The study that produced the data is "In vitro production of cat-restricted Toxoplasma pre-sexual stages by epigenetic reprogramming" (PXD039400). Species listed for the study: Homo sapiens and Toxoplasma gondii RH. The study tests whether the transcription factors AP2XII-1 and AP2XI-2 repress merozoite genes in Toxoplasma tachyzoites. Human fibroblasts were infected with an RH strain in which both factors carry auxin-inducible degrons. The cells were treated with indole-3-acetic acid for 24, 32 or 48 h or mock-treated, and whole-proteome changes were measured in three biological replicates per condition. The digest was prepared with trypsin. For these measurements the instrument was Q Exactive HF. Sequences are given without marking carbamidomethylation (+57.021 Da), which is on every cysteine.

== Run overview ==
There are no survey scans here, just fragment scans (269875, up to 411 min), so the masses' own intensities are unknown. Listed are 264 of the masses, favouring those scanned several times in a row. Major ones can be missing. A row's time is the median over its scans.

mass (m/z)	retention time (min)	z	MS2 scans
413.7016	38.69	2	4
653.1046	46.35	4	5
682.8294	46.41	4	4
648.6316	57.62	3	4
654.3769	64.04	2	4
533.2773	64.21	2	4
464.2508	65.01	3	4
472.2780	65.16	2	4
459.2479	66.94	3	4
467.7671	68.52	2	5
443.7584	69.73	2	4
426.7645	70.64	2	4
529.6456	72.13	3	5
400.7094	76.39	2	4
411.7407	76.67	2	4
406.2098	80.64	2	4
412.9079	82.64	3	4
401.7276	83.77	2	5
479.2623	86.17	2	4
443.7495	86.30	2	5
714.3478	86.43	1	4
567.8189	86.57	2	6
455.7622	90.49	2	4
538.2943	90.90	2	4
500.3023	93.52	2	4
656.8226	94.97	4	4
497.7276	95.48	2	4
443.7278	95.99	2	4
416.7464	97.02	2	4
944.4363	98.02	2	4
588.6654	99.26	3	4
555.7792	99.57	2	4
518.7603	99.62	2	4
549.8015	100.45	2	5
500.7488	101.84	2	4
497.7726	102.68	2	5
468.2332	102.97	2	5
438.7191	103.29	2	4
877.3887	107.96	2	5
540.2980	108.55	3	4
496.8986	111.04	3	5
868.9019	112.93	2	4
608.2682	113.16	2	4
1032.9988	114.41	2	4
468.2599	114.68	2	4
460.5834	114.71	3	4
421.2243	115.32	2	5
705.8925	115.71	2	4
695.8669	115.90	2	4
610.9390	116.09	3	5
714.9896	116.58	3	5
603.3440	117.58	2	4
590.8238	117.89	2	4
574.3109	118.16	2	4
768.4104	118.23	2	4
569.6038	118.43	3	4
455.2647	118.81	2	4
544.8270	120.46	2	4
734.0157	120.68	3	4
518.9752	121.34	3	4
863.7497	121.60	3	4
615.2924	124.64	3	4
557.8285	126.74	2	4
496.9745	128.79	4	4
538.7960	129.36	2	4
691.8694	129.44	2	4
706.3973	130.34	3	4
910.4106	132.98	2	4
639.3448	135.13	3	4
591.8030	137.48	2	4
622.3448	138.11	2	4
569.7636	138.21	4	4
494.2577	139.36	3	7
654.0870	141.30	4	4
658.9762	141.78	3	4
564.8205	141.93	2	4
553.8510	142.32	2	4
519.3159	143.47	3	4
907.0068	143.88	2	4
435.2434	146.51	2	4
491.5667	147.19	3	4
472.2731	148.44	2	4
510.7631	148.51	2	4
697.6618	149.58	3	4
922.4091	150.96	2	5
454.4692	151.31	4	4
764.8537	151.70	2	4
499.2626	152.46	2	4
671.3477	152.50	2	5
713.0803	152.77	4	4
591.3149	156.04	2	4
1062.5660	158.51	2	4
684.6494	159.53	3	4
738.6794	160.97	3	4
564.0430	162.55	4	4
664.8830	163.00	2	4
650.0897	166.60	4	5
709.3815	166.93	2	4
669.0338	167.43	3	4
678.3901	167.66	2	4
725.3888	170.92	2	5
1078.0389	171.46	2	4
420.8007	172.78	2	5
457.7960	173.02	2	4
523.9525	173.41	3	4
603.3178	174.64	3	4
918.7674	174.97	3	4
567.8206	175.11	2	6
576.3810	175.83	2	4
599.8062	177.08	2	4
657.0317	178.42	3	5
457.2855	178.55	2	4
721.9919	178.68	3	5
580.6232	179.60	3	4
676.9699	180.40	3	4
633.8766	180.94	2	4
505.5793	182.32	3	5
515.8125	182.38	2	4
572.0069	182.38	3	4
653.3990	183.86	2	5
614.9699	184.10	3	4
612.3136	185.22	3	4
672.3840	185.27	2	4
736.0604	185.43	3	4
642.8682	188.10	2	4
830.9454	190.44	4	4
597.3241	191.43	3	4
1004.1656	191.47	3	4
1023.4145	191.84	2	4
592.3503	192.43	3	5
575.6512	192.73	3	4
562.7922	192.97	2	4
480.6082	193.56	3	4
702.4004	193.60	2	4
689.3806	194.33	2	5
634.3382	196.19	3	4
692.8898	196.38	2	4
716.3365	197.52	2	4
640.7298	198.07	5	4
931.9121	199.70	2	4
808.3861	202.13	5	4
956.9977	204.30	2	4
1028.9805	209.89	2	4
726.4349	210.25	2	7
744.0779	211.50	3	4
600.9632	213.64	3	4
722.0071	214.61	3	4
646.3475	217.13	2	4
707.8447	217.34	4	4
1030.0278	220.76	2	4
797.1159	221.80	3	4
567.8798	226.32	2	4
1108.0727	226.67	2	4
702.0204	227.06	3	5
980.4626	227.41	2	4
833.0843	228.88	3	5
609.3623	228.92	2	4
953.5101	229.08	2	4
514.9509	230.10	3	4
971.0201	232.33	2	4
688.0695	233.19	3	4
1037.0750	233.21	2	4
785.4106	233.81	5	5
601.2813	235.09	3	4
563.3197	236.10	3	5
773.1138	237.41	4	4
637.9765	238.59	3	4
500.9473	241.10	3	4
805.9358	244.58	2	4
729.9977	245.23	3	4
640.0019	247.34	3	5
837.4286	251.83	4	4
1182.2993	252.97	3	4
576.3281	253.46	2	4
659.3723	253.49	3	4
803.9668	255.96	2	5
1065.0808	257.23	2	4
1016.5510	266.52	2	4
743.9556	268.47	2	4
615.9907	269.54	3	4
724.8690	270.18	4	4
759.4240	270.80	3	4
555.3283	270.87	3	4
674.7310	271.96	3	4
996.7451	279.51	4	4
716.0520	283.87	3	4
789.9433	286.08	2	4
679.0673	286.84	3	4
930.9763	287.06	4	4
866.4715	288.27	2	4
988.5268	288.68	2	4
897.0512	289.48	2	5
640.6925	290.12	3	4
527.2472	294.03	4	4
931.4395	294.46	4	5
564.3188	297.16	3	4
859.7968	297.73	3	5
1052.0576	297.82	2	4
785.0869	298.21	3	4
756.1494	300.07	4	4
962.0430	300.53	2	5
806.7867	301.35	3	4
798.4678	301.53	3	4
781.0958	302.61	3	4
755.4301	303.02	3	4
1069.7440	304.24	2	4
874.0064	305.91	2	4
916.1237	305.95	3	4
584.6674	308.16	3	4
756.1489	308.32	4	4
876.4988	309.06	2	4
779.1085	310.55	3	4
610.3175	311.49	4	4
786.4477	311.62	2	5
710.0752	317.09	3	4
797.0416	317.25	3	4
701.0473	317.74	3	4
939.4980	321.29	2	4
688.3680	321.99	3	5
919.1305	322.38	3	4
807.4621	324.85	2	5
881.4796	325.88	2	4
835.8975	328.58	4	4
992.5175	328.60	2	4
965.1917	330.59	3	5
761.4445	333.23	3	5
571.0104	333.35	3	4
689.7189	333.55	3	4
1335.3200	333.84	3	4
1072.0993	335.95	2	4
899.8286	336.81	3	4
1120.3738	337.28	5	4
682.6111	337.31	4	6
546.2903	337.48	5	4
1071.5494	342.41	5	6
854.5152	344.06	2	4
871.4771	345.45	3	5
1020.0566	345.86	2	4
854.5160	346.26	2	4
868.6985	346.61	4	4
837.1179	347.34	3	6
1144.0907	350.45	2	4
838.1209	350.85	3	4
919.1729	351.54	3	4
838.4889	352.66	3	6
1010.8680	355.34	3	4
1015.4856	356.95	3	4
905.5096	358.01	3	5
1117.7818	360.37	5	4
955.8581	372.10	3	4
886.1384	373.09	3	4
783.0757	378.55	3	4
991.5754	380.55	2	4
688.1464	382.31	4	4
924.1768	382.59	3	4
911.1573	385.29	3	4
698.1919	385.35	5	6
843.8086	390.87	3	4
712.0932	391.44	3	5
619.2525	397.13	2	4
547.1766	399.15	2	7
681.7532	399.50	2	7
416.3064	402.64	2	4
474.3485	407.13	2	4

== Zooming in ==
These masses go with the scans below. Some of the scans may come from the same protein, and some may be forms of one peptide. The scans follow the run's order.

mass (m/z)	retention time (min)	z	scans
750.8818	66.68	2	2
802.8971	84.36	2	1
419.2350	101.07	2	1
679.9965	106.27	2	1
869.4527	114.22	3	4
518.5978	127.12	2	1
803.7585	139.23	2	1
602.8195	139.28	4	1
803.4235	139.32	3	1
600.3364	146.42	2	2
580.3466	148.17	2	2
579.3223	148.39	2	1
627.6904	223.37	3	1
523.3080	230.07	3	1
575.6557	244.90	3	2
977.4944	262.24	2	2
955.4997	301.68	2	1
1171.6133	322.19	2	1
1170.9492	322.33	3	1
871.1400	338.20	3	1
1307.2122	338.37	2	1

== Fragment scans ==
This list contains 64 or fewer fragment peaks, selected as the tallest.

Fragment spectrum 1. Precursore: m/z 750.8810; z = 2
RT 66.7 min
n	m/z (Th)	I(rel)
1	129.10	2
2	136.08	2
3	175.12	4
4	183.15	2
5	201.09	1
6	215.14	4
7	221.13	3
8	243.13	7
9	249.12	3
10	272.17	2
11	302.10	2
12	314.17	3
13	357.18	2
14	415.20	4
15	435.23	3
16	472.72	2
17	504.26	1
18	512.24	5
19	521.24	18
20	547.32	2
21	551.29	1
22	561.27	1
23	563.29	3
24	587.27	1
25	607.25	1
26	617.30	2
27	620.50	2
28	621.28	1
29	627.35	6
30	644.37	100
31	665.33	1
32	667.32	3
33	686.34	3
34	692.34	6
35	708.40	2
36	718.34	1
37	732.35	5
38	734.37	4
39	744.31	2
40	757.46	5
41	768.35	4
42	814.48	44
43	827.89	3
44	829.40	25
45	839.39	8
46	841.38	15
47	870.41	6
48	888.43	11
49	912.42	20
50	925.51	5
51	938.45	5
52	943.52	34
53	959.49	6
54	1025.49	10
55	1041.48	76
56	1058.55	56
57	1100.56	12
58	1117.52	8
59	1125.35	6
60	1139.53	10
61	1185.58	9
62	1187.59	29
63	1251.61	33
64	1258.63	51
Top candidate: LEAEDEGIPSTAIR [99%]
Annotation: 175.12 is y1, 201.09 is EA internal, 215.14 is a2, 243.13 is b2, 302.10 is DEG internal, 314.17 is b3, 357.18 is PSTA internal, 547.32 is y5, 627.35 is y6-NH3, 644.37 is y6, 744.31 is b7, 757.46 is y7, 814.48 is y8, 839.39 is b8-H2O, 925.51 is y9-H2O, 943.52 is y9, 1041.48 is b10, 1058.55 is y10, 1187.59 is y11, 1258.63 is y12
Likely also present: TFPIPDHEQPYR, charge 2, m/z 750.37; its peaks: 249.12 is b2, 435.23 is y3, 563.29 is y4, 692.34 is y5, 829.40 is y6

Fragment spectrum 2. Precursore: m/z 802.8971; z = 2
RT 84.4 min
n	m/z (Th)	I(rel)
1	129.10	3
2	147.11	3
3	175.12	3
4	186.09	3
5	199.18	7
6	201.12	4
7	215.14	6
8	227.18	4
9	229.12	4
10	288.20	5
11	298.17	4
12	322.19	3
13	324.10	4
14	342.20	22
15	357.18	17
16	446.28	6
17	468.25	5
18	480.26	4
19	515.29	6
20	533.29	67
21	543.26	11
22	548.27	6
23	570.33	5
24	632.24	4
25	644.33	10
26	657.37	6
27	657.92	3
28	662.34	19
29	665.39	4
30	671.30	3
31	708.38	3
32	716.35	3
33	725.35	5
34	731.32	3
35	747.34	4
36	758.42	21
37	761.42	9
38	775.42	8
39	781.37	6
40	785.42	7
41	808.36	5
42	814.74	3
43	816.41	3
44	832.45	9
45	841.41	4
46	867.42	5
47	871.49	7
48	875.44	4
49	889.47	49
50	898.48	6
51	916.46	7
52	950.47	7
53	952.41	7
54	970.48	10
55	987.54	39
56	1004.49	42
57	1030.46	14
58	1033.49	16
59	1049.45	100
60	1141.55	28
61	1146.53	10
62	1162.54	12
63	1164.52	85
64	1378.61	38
Top candidate: LLDVCDGGLEPSTTK [99%]
Annotation: 129.10 is y1-H2O, 147.11 is y1, 199.18 is a2, 201.12 is LD-CO internal, 227.18 is b2, 229.12 is LD internal, 342.20 is b3, 357.18 is GGLE internal, 515.29 is y5-H2O, 533.29 is y5, 644.33 is y6-H2O, 662.34 is y6, 775.42 is y7, 832.45 is y8, 889.47 is y9, 1004.49 is y10, 1164.52 is y11, 1378.61 is y13

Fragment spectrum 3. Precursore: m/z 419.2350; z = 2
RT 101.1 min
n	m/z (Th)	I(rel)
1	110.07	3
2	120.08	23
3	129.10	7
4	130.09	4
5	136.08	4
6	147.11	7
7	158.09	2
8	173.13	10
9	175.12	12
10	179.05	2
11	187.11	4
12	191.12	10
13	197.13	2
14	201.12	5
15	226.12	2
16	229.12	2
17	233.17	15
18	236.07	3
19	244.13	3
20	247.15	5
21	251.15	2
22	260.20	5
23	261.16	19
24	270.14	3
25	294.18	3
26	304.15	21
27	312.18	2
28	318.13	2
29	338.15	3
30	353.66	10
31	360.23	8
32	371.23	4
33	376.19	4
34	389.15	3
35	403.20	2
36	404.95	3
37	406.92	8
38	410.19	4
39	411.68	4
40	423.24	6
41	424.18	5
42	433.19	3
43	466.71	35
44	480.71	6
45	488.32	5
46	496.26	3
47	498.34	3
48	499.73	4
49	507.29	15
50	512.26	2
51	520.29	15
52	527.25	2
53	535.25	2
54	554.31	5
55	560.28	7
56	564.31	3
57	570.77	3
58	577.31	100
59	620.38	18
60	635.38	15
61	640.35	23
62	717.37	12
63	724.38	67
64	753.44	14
Top candidate: LFGPFTR [90%]
Annotation: 120.08 is imm(F), 158.09 is y1-NH3, 175.12 is y1, 233.17 is a2, 261.16 is b2, 423.24 is y3, 520.29 is y4, 560.28 is y5-NH3, 577.31 is y5, 724.38 is y6

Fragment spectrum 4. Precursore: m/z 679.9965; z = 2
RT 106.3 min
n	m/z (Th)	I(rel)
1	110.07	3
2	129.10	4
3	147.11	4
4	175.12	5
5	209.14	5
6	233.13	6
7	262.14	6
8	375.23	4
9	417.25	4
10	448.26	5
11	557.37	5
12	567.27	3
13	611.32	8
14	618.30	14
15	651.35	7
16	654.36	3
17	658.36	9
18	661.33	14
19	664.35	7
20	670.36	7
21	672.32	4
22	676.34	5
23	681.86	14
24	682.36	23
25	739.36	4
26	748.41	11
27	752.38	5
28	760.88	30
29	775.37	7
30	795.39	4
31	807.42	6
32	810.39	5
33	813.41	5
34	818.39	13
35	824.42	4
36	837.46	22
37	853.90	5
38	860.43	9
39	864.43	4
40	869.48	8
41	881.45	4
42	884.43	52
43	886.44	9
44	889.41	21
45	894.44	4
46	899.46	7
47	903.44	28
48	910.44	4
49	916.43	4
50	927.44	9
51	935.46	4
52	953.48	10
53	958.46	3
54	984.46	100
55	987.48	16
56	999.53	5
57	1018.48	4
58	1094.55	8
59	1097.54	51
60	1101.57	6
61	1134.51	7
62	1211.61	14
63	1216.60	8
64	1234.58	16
Top candidate: unassigned

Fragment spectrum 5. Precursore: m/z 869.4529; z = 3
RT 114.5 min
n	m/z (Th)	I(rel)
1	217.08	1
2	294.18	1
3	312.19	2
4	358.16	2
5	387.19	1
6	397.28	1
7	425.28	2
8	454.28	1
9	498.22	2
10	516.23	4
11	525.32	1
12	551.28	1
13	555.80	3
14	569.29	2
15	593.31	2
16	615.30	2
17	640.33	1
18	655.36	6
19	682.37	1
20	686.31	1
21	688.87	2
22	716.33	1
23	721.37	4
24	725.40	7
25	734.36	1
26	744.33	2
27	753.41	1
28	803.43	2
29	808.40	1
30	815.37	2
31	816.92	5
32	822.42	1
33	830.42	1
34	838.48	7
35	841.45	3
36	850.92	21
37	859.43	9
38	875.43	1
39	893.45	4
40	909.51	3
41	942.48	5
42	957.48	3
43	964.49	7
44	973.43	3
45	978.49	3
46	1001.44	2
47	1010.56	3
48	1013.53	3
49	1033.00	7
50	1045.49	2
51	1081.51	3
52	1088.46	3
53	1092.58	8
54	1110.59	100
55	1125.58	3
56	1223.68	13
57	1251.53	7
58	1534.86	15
Top candidate: SAVEEVEAGEAPTLIPATSVHQTAAK [99%]
Annotation: 294.18 is PTL-H2O internal, 312.19 is PTL internal, 358.16 is VEE internal, 387.19 is b4, 425.28 is PTLI internal, 498.22 is b5-H2O, 516.23 is b5, 555.80 is y11^2, 593.31 is PATSVH internal, 615.30 is b6, 655.36 is y6, 744.33 is b7, 815.37 is b8, 841.45 is y8, 942.48 is y9, 1001.44 is b10, 1013.53 is y10, 1092.58 is y11-H2O, 1110.59 is y11, 1223.68 is y12, 1534.86 is y15

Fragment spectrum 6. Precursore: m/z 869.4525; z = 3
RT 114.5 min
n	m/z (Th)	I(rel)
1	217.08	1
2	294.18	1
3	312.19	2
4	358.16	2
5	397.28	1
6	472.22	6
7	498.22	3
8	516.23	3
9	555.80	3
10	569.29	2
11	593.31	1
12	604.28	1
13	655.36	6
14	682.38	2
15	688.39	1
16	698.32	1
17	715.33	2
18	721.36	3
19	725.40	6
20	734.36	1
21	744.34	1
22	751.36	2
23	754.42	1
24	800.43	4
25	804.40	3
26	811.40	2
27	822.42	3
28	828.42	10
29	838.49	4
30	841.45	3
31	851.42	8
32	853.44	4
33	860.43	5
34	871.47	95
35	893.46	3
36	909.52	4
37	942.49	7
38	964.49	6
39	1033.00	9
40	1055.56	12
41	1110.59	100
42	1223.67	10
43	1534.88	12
Same precursor as scan 5 and at about the same time. The peaks in common include scan 5's b7, y6, y8, y9, y11, y11^2, y12 and y15.
Top candidate: SAVEEVEAGEAPTLIPATSVHQTAAK [90%]
Annotation: 294.18 is PTL-H2O internal, 312.19 is PTL internal, 358.16 is VEE internal, 498.22 is b5-H2O, 516.23 is b5, 555.80 is y11^2, 593.31 is PATSVH internal, 655.36 is y6, 744.34 is b7, 754.42 is y7, 841.45 is y8, 942.49 is y9, 1110.59 is y11, 1223.67 is y12, 1534.88 is y15

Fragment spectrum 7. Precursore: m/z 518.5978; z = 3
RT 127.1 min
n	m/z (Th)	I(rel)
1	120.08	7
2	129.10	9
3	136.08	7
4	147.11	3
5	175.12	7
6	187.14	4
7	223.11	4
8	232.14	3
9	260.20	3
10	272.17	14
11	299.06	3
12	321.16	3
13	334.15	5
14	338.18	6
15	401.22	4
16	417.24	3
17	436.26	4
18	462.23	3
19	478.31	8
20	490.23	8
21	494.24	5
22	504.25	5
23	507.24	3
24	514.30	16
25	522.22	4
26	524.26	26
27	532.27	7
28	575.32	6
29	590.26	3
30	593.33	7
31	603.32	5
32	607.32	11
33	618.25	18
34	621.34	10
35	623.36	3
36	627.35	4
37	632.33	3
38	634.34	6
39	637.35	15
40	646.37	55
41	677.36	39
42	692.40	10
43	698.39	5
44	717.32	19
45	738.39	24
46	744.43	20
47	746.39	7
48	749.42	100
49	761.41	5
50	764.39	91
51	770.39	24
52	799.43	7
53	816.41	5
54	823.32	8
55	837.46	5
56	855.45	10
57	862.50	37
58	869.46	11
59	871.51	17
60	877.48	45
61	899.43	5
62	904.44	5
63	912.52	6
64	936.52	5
Top candidate: SYTHEVVTLWYR [99%]
Annotation: 136.08 is imm(Y), 175.12 is y1, 223.11 is a2, 321.16 is y2-NH3, 338.18 is y2, 507.24 is y3-NH3, 524.26 is y3, 590.26 is a5, 618.25 is b5, 637.35 is y4, 717.32 is b6, 738.39 is y5, 837.46 is y6, 899.43 is b8-H2O, 936.52 is y7
Likely also present: ATIGVDFALK, charge 2, m/z 517.80; its peaks: 147.11 is y1, 260.20 is y2, 478.31 is y4, 593.33 is y5, 692.40 is y6, 749.42 is y7, 862.50 is y8

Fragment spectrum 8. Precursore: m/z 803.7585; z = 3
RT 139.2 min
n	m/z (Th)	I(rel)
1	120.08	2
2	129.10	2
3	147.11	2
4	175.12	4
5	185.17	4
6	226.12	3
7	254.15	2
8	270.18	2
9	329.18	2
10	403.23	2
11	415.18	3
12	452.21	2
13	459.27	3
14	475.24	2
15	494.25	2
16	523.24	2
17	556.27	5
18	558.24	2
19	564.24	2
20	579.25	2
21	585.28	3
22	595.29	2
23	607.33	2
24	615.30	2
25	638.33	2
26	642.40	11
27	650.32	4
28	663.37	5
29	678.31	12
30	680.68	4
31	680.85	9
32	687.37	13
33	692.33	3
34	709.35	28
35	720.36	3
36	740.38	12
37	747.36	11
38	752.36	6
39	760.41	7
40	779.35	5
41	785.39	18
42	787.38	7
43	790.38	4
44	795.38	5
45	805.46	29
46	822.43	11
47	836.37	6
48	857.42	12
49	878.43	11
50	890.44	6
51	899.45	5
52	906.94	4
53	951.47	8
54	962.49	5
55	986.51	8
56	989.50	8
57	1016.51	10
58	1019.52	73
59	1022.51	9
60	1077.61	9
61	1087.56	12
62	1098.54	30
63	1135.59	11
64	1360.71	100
Top candidate: VLGTPQVSEHPQLAELPHWNR selected as M+1 [99%]
Annotation: 175.12 is y1, 185.17 is a2, 226.12 is PQ internal, 270.18 is b3, 475.24 is y3, 678.31 is PQVSEH internal, 680.85 is y11^2, 692.33 is y5-NH3, 709.35 is y5, 740.38 is y12-H2O^2, 785.39 is b15-NH3^2, 822.43 is y6, 857.42 is y14^2, 906.94 is y15^2, 951.47 is y7, 962.49 is y16-NH3^2, 1019.52 is y17^2, 1022.51 is y8, 1098.54 is y19^2, 1135.59 is y9, 1360.71 is y11

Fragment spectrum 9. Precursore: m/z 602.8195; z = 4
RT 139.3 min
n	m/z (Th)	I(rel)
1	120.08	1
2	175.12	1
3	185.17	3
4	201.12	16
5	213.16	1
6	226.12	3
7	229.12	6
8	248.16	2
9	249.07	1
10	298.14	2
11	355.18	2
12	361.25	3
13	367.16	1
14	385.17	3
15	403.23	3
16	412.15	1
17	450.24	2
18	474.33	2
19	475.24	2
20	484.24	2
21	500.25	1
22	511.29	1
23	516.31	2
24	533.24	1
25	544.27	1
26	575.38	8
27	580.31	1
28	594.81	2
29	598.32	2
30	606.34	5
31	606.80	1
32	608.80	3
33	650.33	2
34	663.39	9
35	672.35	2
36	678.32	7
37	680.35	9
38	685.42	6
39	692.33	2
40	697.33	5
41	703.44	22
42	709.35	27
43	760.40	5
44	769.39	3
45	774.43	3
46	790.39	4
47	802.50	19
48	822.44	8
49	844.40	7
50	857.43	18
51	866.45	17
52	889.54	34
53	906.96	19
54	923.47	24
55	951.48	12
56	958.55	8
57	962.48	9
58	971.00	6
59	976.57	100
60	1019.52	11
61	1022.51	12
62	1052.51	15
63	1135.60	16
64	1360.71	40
Top candidate: VLGTPQVSEHPQLAELPHWNR [99%]
Annotation: 175.12 is y1, 185.17 is a2, 213.16 is b2, 298.14 is y4-NH3^2, 355.18 is y5^2, 475.24 is y3, 598.32 is precursor-H2O^4, 672.35 is y11-NH3^2, 678.32 is PQVSEH internal, 692.33 is y5-NH3, 709.35 is y5, 822.44 is y6, 857.43 is y14^2, 906.96 is y15^2, 951.48 is y7, 962.48 is y16-NH3^2, 971.00 is y16^2, 1019.52 is y17^2, 1022.51 is y8, 1135.60 is y9, 1360.71 is y11
Likely also present: DLSSVQTLLTK, charge 2, m/z 602.84; its peaks: 229.12 is b2, 248.16 is y2, 361.25 is y3, 474.33 is y4, 575.38 is y5, 703.44 is y6, 802.50 is y7, 889.54 is y8, 976.57 is y9

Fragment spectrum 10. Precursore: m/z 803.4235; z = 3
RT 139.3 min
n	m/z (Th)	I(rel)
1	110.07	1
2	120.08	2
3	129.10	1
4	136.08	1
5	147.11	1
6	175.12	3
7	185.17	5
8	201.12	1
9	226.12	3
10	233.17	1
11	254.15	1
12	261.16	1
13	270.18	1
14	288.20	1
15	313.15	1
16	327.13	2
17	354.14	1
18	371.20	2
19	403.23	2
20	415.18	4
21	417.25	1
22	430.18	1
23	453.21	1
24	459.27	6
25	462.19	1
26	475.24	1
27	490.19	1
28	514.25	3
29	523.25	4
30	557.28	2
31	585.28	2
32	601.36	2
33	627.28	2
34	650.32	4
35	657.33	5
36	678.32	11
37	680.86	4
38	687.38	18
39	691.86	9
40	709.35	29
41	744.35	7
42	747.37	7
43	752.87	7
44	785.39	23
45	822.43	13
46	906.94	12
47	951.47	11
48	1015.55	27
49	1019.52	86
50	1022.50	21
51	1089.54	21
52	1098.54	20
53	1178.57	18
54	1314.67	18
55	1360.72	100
Same neutral mass as scan 9, at another charge and at about the same time. The peaks in common include scan 9's y3, y5, y6, y7, y8, y11, y15^2 and y17^2.
Top candidate: VLGTPQVSEHPQLAELPHWNR [99%]
Annotation: 110.07 is imm(H), 175.12 is y1, 185.17 is a2, 226.12 is PQ internal, 270.18 is b3, 354.14 is SEH internal, 453.21 is VSEH internal, 475.24 is y3, 678.32 is PQVSEH internal, 680.86 is y11^2, 709.35 is y5, 785.39 is b15-NH3^2, 822.43 is y6, 906.94 is y15^2, 951.47 is y7, 1019.52 is y17^2, 1022.50 is y8, 1089.54 is y19-H2O^2, 1098.54 is y19^2, 1360.72 is y11

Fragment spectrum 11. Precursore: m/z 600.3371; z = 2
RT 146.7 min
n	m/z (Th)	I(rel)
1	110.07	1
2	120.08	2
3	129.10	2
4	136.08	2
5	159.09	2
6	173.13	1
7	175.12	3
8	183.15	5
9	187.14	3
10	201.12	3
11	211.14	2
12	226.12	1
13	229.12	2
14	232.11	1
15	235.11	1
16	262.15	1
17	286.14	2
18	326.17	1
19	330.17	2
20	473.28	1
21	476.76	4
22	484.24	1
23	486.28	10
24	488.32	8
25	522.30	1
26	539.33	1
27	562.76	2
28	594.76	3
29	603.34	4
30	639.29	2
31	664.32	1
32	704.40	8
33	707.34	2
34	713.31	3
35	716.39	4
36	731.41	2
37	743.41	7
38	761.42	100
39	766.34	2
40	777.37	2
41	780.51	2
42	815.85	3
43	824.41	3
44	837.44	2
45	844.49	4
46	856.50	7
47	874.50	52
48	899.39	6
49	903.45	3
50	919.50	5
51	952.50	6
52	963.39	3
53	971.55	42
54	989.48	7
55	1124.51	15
Top candidate: LDPLGTDLLSR [99%]
Annotation: 175.12 is y1, 183.15 is PL-CO internal, 201.12 is a2, 211.14 is PL internal, 229.12 is b2, 262.15 is y2, 326.17 is b3, 330.17 is TDL internal, 484.24 is PLGTD internal, 486.28 is y9^2, 488.32 is y4, 603.34 is y5, 704.40 is y6, 743.41 is y7-H2O, 761.42 is y7, 874.50 is y8, 971.55 is y9

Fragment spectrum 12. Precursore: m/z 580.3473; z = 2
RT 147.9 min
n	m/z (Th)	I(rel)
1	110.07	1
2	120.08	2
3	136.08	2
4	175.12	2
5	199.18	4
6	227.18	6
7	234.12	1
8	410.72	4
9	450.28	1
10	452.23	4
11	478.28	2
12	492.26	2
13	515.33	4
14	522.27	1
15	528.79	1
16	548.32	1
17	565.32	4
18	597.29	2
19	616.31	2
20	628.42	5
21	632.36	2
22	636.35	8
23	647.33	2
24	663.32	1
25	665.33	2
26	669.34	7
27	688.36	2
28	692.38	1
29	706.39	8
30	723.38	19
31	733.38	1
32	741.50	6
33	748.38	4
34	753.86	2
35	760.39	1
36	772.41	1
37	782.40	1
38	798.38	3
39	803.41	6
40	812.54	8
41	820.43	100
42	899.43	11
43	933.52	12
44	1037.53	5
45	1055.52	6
Top candidate: LLIPSALGYGR [99%]
Annotation: 136.08 is imm(Y), 175.12 is y1, 199.18 is a2, 227.18 is b2, 410.72 is y8^2, 452.23 is y4, 565.32 is y5, 636.35 is y6, 723.38 is y7, 803.41 is y8-NH3, 820.43 is y8, 933.52 is y9

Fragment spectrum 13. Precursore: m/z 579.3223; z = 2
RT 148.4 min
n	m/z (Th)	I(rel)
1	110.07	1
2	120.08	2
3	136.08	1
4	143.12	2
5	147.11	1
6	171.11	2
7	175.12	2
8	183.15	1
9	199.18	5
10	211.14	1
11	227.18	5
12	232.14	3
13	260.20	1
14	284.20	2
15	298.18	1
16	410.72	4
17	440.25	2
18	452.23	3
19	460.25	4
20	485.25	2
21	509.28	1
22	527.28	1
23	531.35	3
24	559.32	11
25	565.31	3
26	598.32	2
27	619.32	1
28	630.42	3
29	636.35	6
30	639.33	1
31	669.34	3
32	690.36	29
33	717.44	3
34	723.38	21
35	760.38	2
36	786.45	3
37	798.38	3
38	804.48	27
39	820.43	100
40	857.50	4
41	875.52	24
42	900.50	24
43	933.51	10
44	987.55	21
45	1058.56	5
Top candidate: VASPLMVLDGR [99%]
Annotation: 143.12 is a2, 171.11 is b2, 175.12 is y1, 232.14 is y2, 298.18 is SPL internal, 460.25 is y4, 559.32 is y5, 690.36 is y6, 900.50 is y8, 1058.56 is y10

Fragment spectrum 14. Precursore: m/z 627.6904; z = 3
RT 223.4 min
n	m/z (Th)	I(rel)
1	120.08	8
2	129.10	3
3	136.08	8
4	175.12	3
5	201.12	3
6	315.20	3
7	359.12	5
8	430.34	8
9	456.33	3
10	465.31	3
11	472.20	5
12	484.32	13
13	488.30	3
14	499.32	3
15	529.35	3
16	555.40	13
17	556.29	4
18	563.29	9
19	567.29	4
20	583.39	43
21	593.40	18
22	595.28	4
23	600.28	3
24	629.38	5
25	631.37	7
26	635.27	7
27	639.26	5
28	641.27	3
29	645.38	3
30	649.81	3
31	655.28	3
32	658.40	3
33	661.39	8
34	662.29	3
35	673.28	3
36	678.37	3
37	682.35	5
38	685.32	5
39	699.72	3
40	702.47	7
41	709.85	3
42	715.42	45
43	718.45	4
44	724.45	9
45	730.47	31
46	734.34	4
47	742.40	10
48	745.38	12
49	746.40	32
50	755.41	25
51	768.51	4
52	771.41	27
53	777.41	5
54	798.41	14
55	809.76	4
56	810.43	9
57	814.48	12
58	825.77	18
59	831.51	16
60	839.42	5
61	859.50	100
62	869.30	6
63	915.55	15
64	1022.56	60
Top candidate: RLTLVFEYLDQDLKK [99%]
Annotation: 120.08 is imm(F), 129.10 is y1-H2O, 136.08 is imm(Y), 359.12 is DQD internal, 456.33 is a4, 472.20 is LDQD internal, 484.32 is b4, 555.40 is a5, 567.29 is y9-H2O^2, 583.39 is b5, 631.37 is y5, 702.47 is a6, 730.47 is b6, 746.40 is y6, 831.51 is a7, 859.50 is b7, 1022.56 is b8

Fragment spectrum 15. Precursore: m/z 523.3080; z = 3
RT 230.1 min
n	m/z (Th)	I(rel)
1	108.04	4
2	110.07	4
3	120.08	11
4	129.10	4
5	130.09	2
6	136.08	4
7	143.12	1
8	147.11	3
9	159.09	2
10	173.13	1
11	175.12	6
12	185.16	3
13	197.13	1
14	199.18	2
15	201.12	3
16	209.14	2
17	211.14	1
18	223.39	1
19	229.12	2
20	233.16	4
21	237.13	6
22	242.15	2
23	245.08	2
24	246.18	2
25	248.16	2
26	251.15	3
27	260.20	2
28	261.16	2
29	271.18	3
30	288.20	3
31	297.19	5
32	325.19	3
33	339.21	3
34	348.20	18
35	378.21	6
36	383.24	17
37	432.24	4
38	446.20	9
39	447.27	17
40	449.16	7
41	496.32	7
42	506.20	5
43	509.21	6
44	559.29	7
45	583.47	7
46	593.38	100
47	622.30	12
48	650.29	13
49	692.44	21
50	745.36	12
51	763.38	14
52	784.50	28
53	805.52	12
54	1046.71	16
Top candidate: LCFTGALLVPLHVK [99%]
Annotation: 110.07 is imm(H), 120.08 is imm(F), 129.10 is y1-H2O, 130.09 is y1-NH3, 147.11 is y1, 197.13 is VP internal, 209.14 is HV-CO internal, 211.14 is PL internal, 237.13 is HV internal, 242.15 is GAL internal, 246.18 is y2, 251.15 is LH internal, 297.19 is y5^2, 348.20 is PLH internal, 383.24 is y3, 447.27 is VPLH internal, 496.32 is y4, 593.38 is y5, 622.30 is a6, 650.29 is b6, 692.44 is y6, 745.36 is b7-H2O, 763.38 is b7, 805.52 is y7

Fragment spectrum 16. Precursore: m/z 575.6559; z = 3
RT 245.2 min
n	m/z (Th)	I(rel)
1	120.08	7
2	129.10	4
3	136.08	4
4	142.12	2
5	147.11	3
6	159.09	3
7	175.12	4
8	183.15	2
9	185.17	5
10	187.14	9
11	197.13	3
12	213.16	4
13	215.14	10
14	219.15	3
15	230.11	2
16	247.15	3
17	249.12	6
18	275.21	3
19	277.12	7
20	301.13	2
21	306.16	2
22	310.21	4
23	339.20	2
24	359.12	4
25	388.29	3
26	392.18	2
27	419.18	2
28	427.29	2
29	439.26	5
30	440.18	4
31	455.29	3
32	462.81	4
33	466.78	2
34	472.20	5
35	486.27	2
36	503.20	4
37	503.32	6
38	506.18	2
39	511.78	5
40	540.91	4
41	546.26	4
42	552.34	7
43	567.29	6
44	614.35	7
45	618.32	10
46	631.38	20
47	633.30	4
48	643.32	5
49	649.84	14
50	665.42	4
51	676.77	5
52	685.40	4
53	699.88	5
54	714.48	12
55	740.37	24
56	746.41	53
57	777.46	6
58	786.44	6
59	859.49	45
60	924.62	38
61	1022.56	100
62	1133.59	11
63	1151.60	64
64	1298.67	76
Compared with scan 14, the neutral mass is about 156.10 Da lighter. Recurring here: that scan's y5 and y6. Moved by the same mass: scan 14's b5 to 427.29 (b4 here).
Top candidate: LTLVFEYLDQDLKK [99%]
Annotation: 120.08 is imm(F), 129.10 is y1-H2O, 136.08 is imm(Y), 147.11 is y1, 185.17 is LV-CO internal, 187.14 is a2, 197.13 is b2-H2O, 213.16 is LV internal, 215.14 is b2, 219.15 is VF-CO internal, 247.15 is VF internal, 249.12 is FE-CO internal, 275.21 is y2, 277.12 is FE internal, 310.21 is b3-H2O, 359.12 is DQD internal, 388.29 is y3, 427.29 is b4, 440.18 is FEY internal, 472.20 is LDQD internal, 503.32 is y4, 511.78 is y8^2, 567.29 is y9-H2O^2, 614.35 is y5-NH3, 631.38 is y5, 649.84 is y10^2, 685.40 is b6-H2O, 746.41 is y6, 859.49 is y7, 1022.56 is y8, 1133.59 is y9-H2O, 1151.60 is y9, 1298.67 is y10

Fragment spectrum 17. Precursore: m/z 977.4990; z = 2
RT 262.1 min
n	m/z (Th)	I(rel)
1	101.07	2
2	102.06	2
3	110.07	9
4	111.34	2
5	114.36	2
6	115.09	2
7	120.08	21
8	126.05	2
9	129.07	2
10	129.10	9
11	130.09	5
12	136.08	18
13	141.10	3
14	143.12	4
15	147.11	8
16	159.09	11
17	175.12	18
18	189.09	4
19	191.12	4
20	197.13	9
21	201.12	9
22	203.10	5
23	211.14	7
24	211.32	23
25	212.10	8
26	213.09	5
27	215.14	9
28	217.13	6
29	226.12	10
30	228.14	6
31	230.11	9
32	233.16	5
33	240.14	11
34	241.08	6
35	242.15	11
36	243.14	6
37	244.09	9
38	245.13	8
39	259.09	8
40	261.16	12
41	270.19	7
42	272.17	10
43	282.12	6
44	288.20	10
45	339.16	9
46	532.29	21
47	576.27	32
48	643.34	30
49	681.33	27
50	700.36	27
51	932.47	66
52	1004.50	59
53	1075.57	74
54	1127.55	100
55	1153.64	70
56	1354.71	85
Top candidate: no peptide assigned

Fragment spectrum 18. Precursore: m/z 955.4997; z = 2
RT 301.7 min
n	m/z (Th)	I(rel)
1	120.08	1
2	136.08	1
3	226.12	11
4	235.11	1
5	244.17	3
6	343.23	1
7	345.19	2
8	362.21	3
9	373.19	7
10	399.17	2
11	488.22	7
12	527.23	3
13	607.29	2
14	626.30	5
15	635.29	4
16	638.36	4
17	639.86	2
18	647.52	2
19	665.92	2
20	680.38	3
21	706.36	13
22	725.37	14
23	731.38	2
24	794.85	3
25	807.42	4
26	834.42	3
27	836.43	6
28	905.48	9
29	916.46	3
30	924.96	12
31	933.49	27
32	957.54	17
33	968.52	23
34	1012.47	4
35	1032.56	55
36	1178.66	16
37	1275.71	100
Top candidate: DFPQFPPLPWDQVVPK [90%]
Annotation: 120.08 is imm(F), 226.12 is PQ internal, 235.11 is a2, 244.17 is y2, 343.23 is y3, 373.19 is FPQ internal, 399.17 is PWD internal, 488.22 is b4, 527.23 is PWDQ internal, 607.29 is a5, 626.30 is PWDQV internal, 635.29 is b5, 638.36 is y11^2, 680.38 is PQFPPL internal, 706.36 is PPLPWD internal, 725.37 is PWDQVV internal, 968.52 is y8, 1178.66 is y10, 1275.71 is y11

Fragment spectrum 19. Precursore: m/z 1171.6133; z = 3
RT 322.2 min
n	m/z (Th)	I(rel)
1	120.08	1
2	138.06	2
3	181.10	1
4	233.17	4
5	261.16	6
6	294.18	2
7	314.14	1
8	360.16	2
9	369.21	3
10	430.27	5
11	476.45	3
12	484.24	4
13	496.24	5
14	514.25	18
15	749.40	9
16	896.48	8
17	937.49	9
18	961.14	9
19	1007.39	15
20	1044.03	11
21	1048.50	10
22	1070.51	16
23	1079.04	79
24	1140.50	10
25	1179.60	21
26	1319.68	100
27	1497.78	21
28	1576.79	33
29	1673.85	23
Top candidate: FLVPTLSDPIASLPSLADQLSSSPREEETPVSK selected as M+2 [60%]
Annotation: 120.08 is imm(F), 233.17 is a2, 261.16 is b2, 369.21 is PIAS internal, 430.27 is y4, 484.24 is PSLAD internal, 514.25 is PTLSD internal, 1070.51 is y20-NH3^2, 1079.04 is y20^2, 1319.68 is y25^2, 1673.85 is y15

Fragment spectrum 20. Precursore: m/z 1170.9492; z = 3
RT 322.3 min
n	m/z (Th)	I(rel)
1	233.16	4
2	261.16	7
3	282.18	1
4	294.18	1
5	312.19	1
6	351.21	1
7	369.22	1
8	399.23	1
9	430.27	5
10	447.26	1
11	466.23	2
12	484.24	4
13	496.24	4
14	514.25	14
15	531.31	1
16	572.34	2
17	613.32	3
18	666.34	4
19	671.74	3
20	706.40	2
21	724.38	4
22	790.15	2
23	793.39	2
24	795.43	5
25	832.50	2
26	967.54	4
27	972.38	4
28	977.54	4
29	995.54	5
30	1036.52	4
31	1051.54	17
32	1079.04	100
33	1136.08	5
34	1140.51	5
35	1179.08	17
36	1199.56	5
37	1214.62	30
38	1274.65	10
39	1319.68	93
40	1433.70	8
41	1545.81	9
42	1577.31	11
Top candidate: FLVPTLSDPIASLPSLADQLSSSPREEETPVSK [60%]
Annotation: 233.16 is a2, 261.16 is b2, 282.18 is PIA internal, 294.18 is PTL-H2O internal, 312.19 is PTL internal, 369.22 is PIAS internal, 399.23 is PTLS internal, 430.27 is y4, 484.24 is PSLAD internal, 514.25 is PTLSD internal, 531.31 is y5, 1079.04 is y20^2, 1214.62 is y23^2, 1319.68 is y25^2

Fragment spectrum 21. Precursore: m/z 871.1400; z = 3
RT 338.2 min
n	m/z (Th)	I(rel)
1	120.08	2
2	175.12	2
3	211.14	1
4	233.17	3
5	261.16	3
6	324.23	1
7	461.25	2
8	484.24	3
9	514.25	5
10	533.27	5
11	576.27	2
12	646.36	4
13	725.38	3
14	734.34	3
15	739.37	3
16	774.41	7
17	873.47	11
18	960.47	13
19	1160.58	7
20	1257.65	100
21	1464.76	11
Top candidate: FLVPTLSDPIASLPSLADQLSSSPR [90%]
Annotation: 120.08 is imm(F), 175.12 is y1, 211.14 is PI internal, 233.17 is a2, 261.16 is b2, 484.24 is PSLAD internal, 514.25 is PTLSD internal, 533.27 is y5, 774.41 is y7, 873.47 is b8, 960.47 is y9, 1160.58 is y11, 1257.65 is y12

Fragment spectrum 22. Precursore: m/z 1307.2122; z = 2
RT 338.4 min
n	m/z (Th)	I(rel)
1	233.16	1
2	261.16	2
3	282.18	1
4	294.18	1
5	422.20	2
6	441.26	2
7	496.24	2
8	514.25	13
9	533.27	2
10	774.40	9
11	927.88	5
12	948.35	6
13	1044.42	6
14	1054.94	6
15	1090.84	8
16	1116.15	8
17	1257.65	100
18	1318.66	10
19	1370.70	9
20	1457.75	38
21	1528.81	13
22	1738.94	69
Top candidate: FLVPTLSDPIASLPSLADQLSSSPR selected as M+2 [90%]
Annotation: 233.16 is a2, 261.16 is b2, 282.18 is PIA internal, 514.25 is PTLSD internal, 533.27 is y5, 774.40 is y7, 1257.65 is y12, 1370.70 is y13, 1457.75 is y14, 1528.81 is y15, 1738.94 is y17

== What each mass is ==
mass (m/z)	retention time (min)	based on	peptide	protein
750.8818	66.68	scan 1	LEAEDEGIPSTAIR	Cyclin-dependent kinase 2 homolog (A0A0F7V6V4)
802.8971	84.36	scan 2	LLDVCDGGLEPSTTK	Cyclin-dependent kinase 2 homolog (A0A0F7V6V4)
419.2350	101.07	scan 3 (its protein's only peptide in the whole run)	LFGPFTR	CYBA (rests on one peptide)
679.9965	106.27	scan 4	not assigned	-
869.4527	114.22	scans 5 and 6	SAVEEVEAGEAPTLIPATSVHQTAAK	peptidylprolyl isomerase (B9QGZ2)
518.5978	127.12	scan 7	SYTHEVVTLWYR	Cyclin-dependent kinase 2 homolog (A0A0F7V6V4)
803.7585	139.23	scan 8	VLGTPQVSEHPQLAELPHWNR selected as M+1	Cyclin-dependent kinase 2 homolog (A0A0F7V6V4)
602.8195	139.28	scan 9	VLGTPQVSEHPQLAELPHWNR	Cyclin-dependent kinase 2 homolog (A0A0F7V6V4)
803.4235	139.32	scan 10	VLGTPQVSEHPQLAELPHWNR	Cyclin-dependent kinase 2 homolog (A0A0F7V6V4)
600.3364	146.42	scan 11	LDPLGTDLLSR	Cyclin-dependent kinase 2 homolog (A0A0F7V6V4)
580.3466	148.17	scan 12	LLIPSALGYGR	peptidylprolyl isomerase (B9QGZ2)
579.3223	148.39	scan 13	VASPLMVLDGR	peptidylprolyl isomerase (B9QGZ2)
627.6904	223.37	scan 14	RLTLVFEYLDQDLKK	Cyclin-dependent kinase 2 homolog (A0A0F7V6V4)
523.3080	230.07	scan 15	LCFTGALLVPLHVK	peptidylprolyl isomerase (B9QGZ2)
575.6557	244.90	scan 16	LTLVFEYLDQDLKK	Cyclin-dependent kinase 2 homolog (A0A0F7V6V4)
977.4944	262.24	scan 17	not assigned	-
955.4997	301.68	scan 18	DFPQFPPLPWDQVVPK	Cyclin-dependent kinase 2 homolog (A0A0F7V6V4)
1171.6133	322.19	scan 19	FLVPTLSDPIASLPSLADQLSSSPREEETPVSK selected as M+2 (uncertain)	peptidylprolyl isomerase (B9QGZ2), if the peptide is right
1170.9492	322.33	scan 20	FLVPTLSDPIASLPSLADQLSSSPREEETPVSK (uncertain)	peptidylprolyl isomerase (B9QGZ2), if the peptide is right
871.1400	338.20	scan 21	FLVPTLSDPIASLPSLADQLSSSPR	peptidylprolyl isomerase (B9QGZ2)
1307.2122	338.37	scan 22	FLVPTLSDPIASLPSLADQLSSSPR selected as M+2	peptidylprolyl isomerase (B9QGZ2)

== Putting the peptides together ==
- Scans 1, 2, 7, 8, 9, 10, 11, 14, 16 and 18: 8 peptides of Cyclin-dependent kinase 2 homolog (BN1205_071520, A0A0F7V6V4, Toxoplasma gondii). These scans cover residues 36-49, 74-103, 156-167 and 216-263 of its 300 residues.
- Scans 5, 6, 12, 13, 15, 21 and 22: 5 peptides of peptidylprolyl isomerase (BN1205_033240, B9QGZ2, Toxoplasma gondii). These scans cover residues 26-39, 62-72, 144-169, 196-220 and 393-403 of its 426 residues. Scans 19 and 20 may belong here too.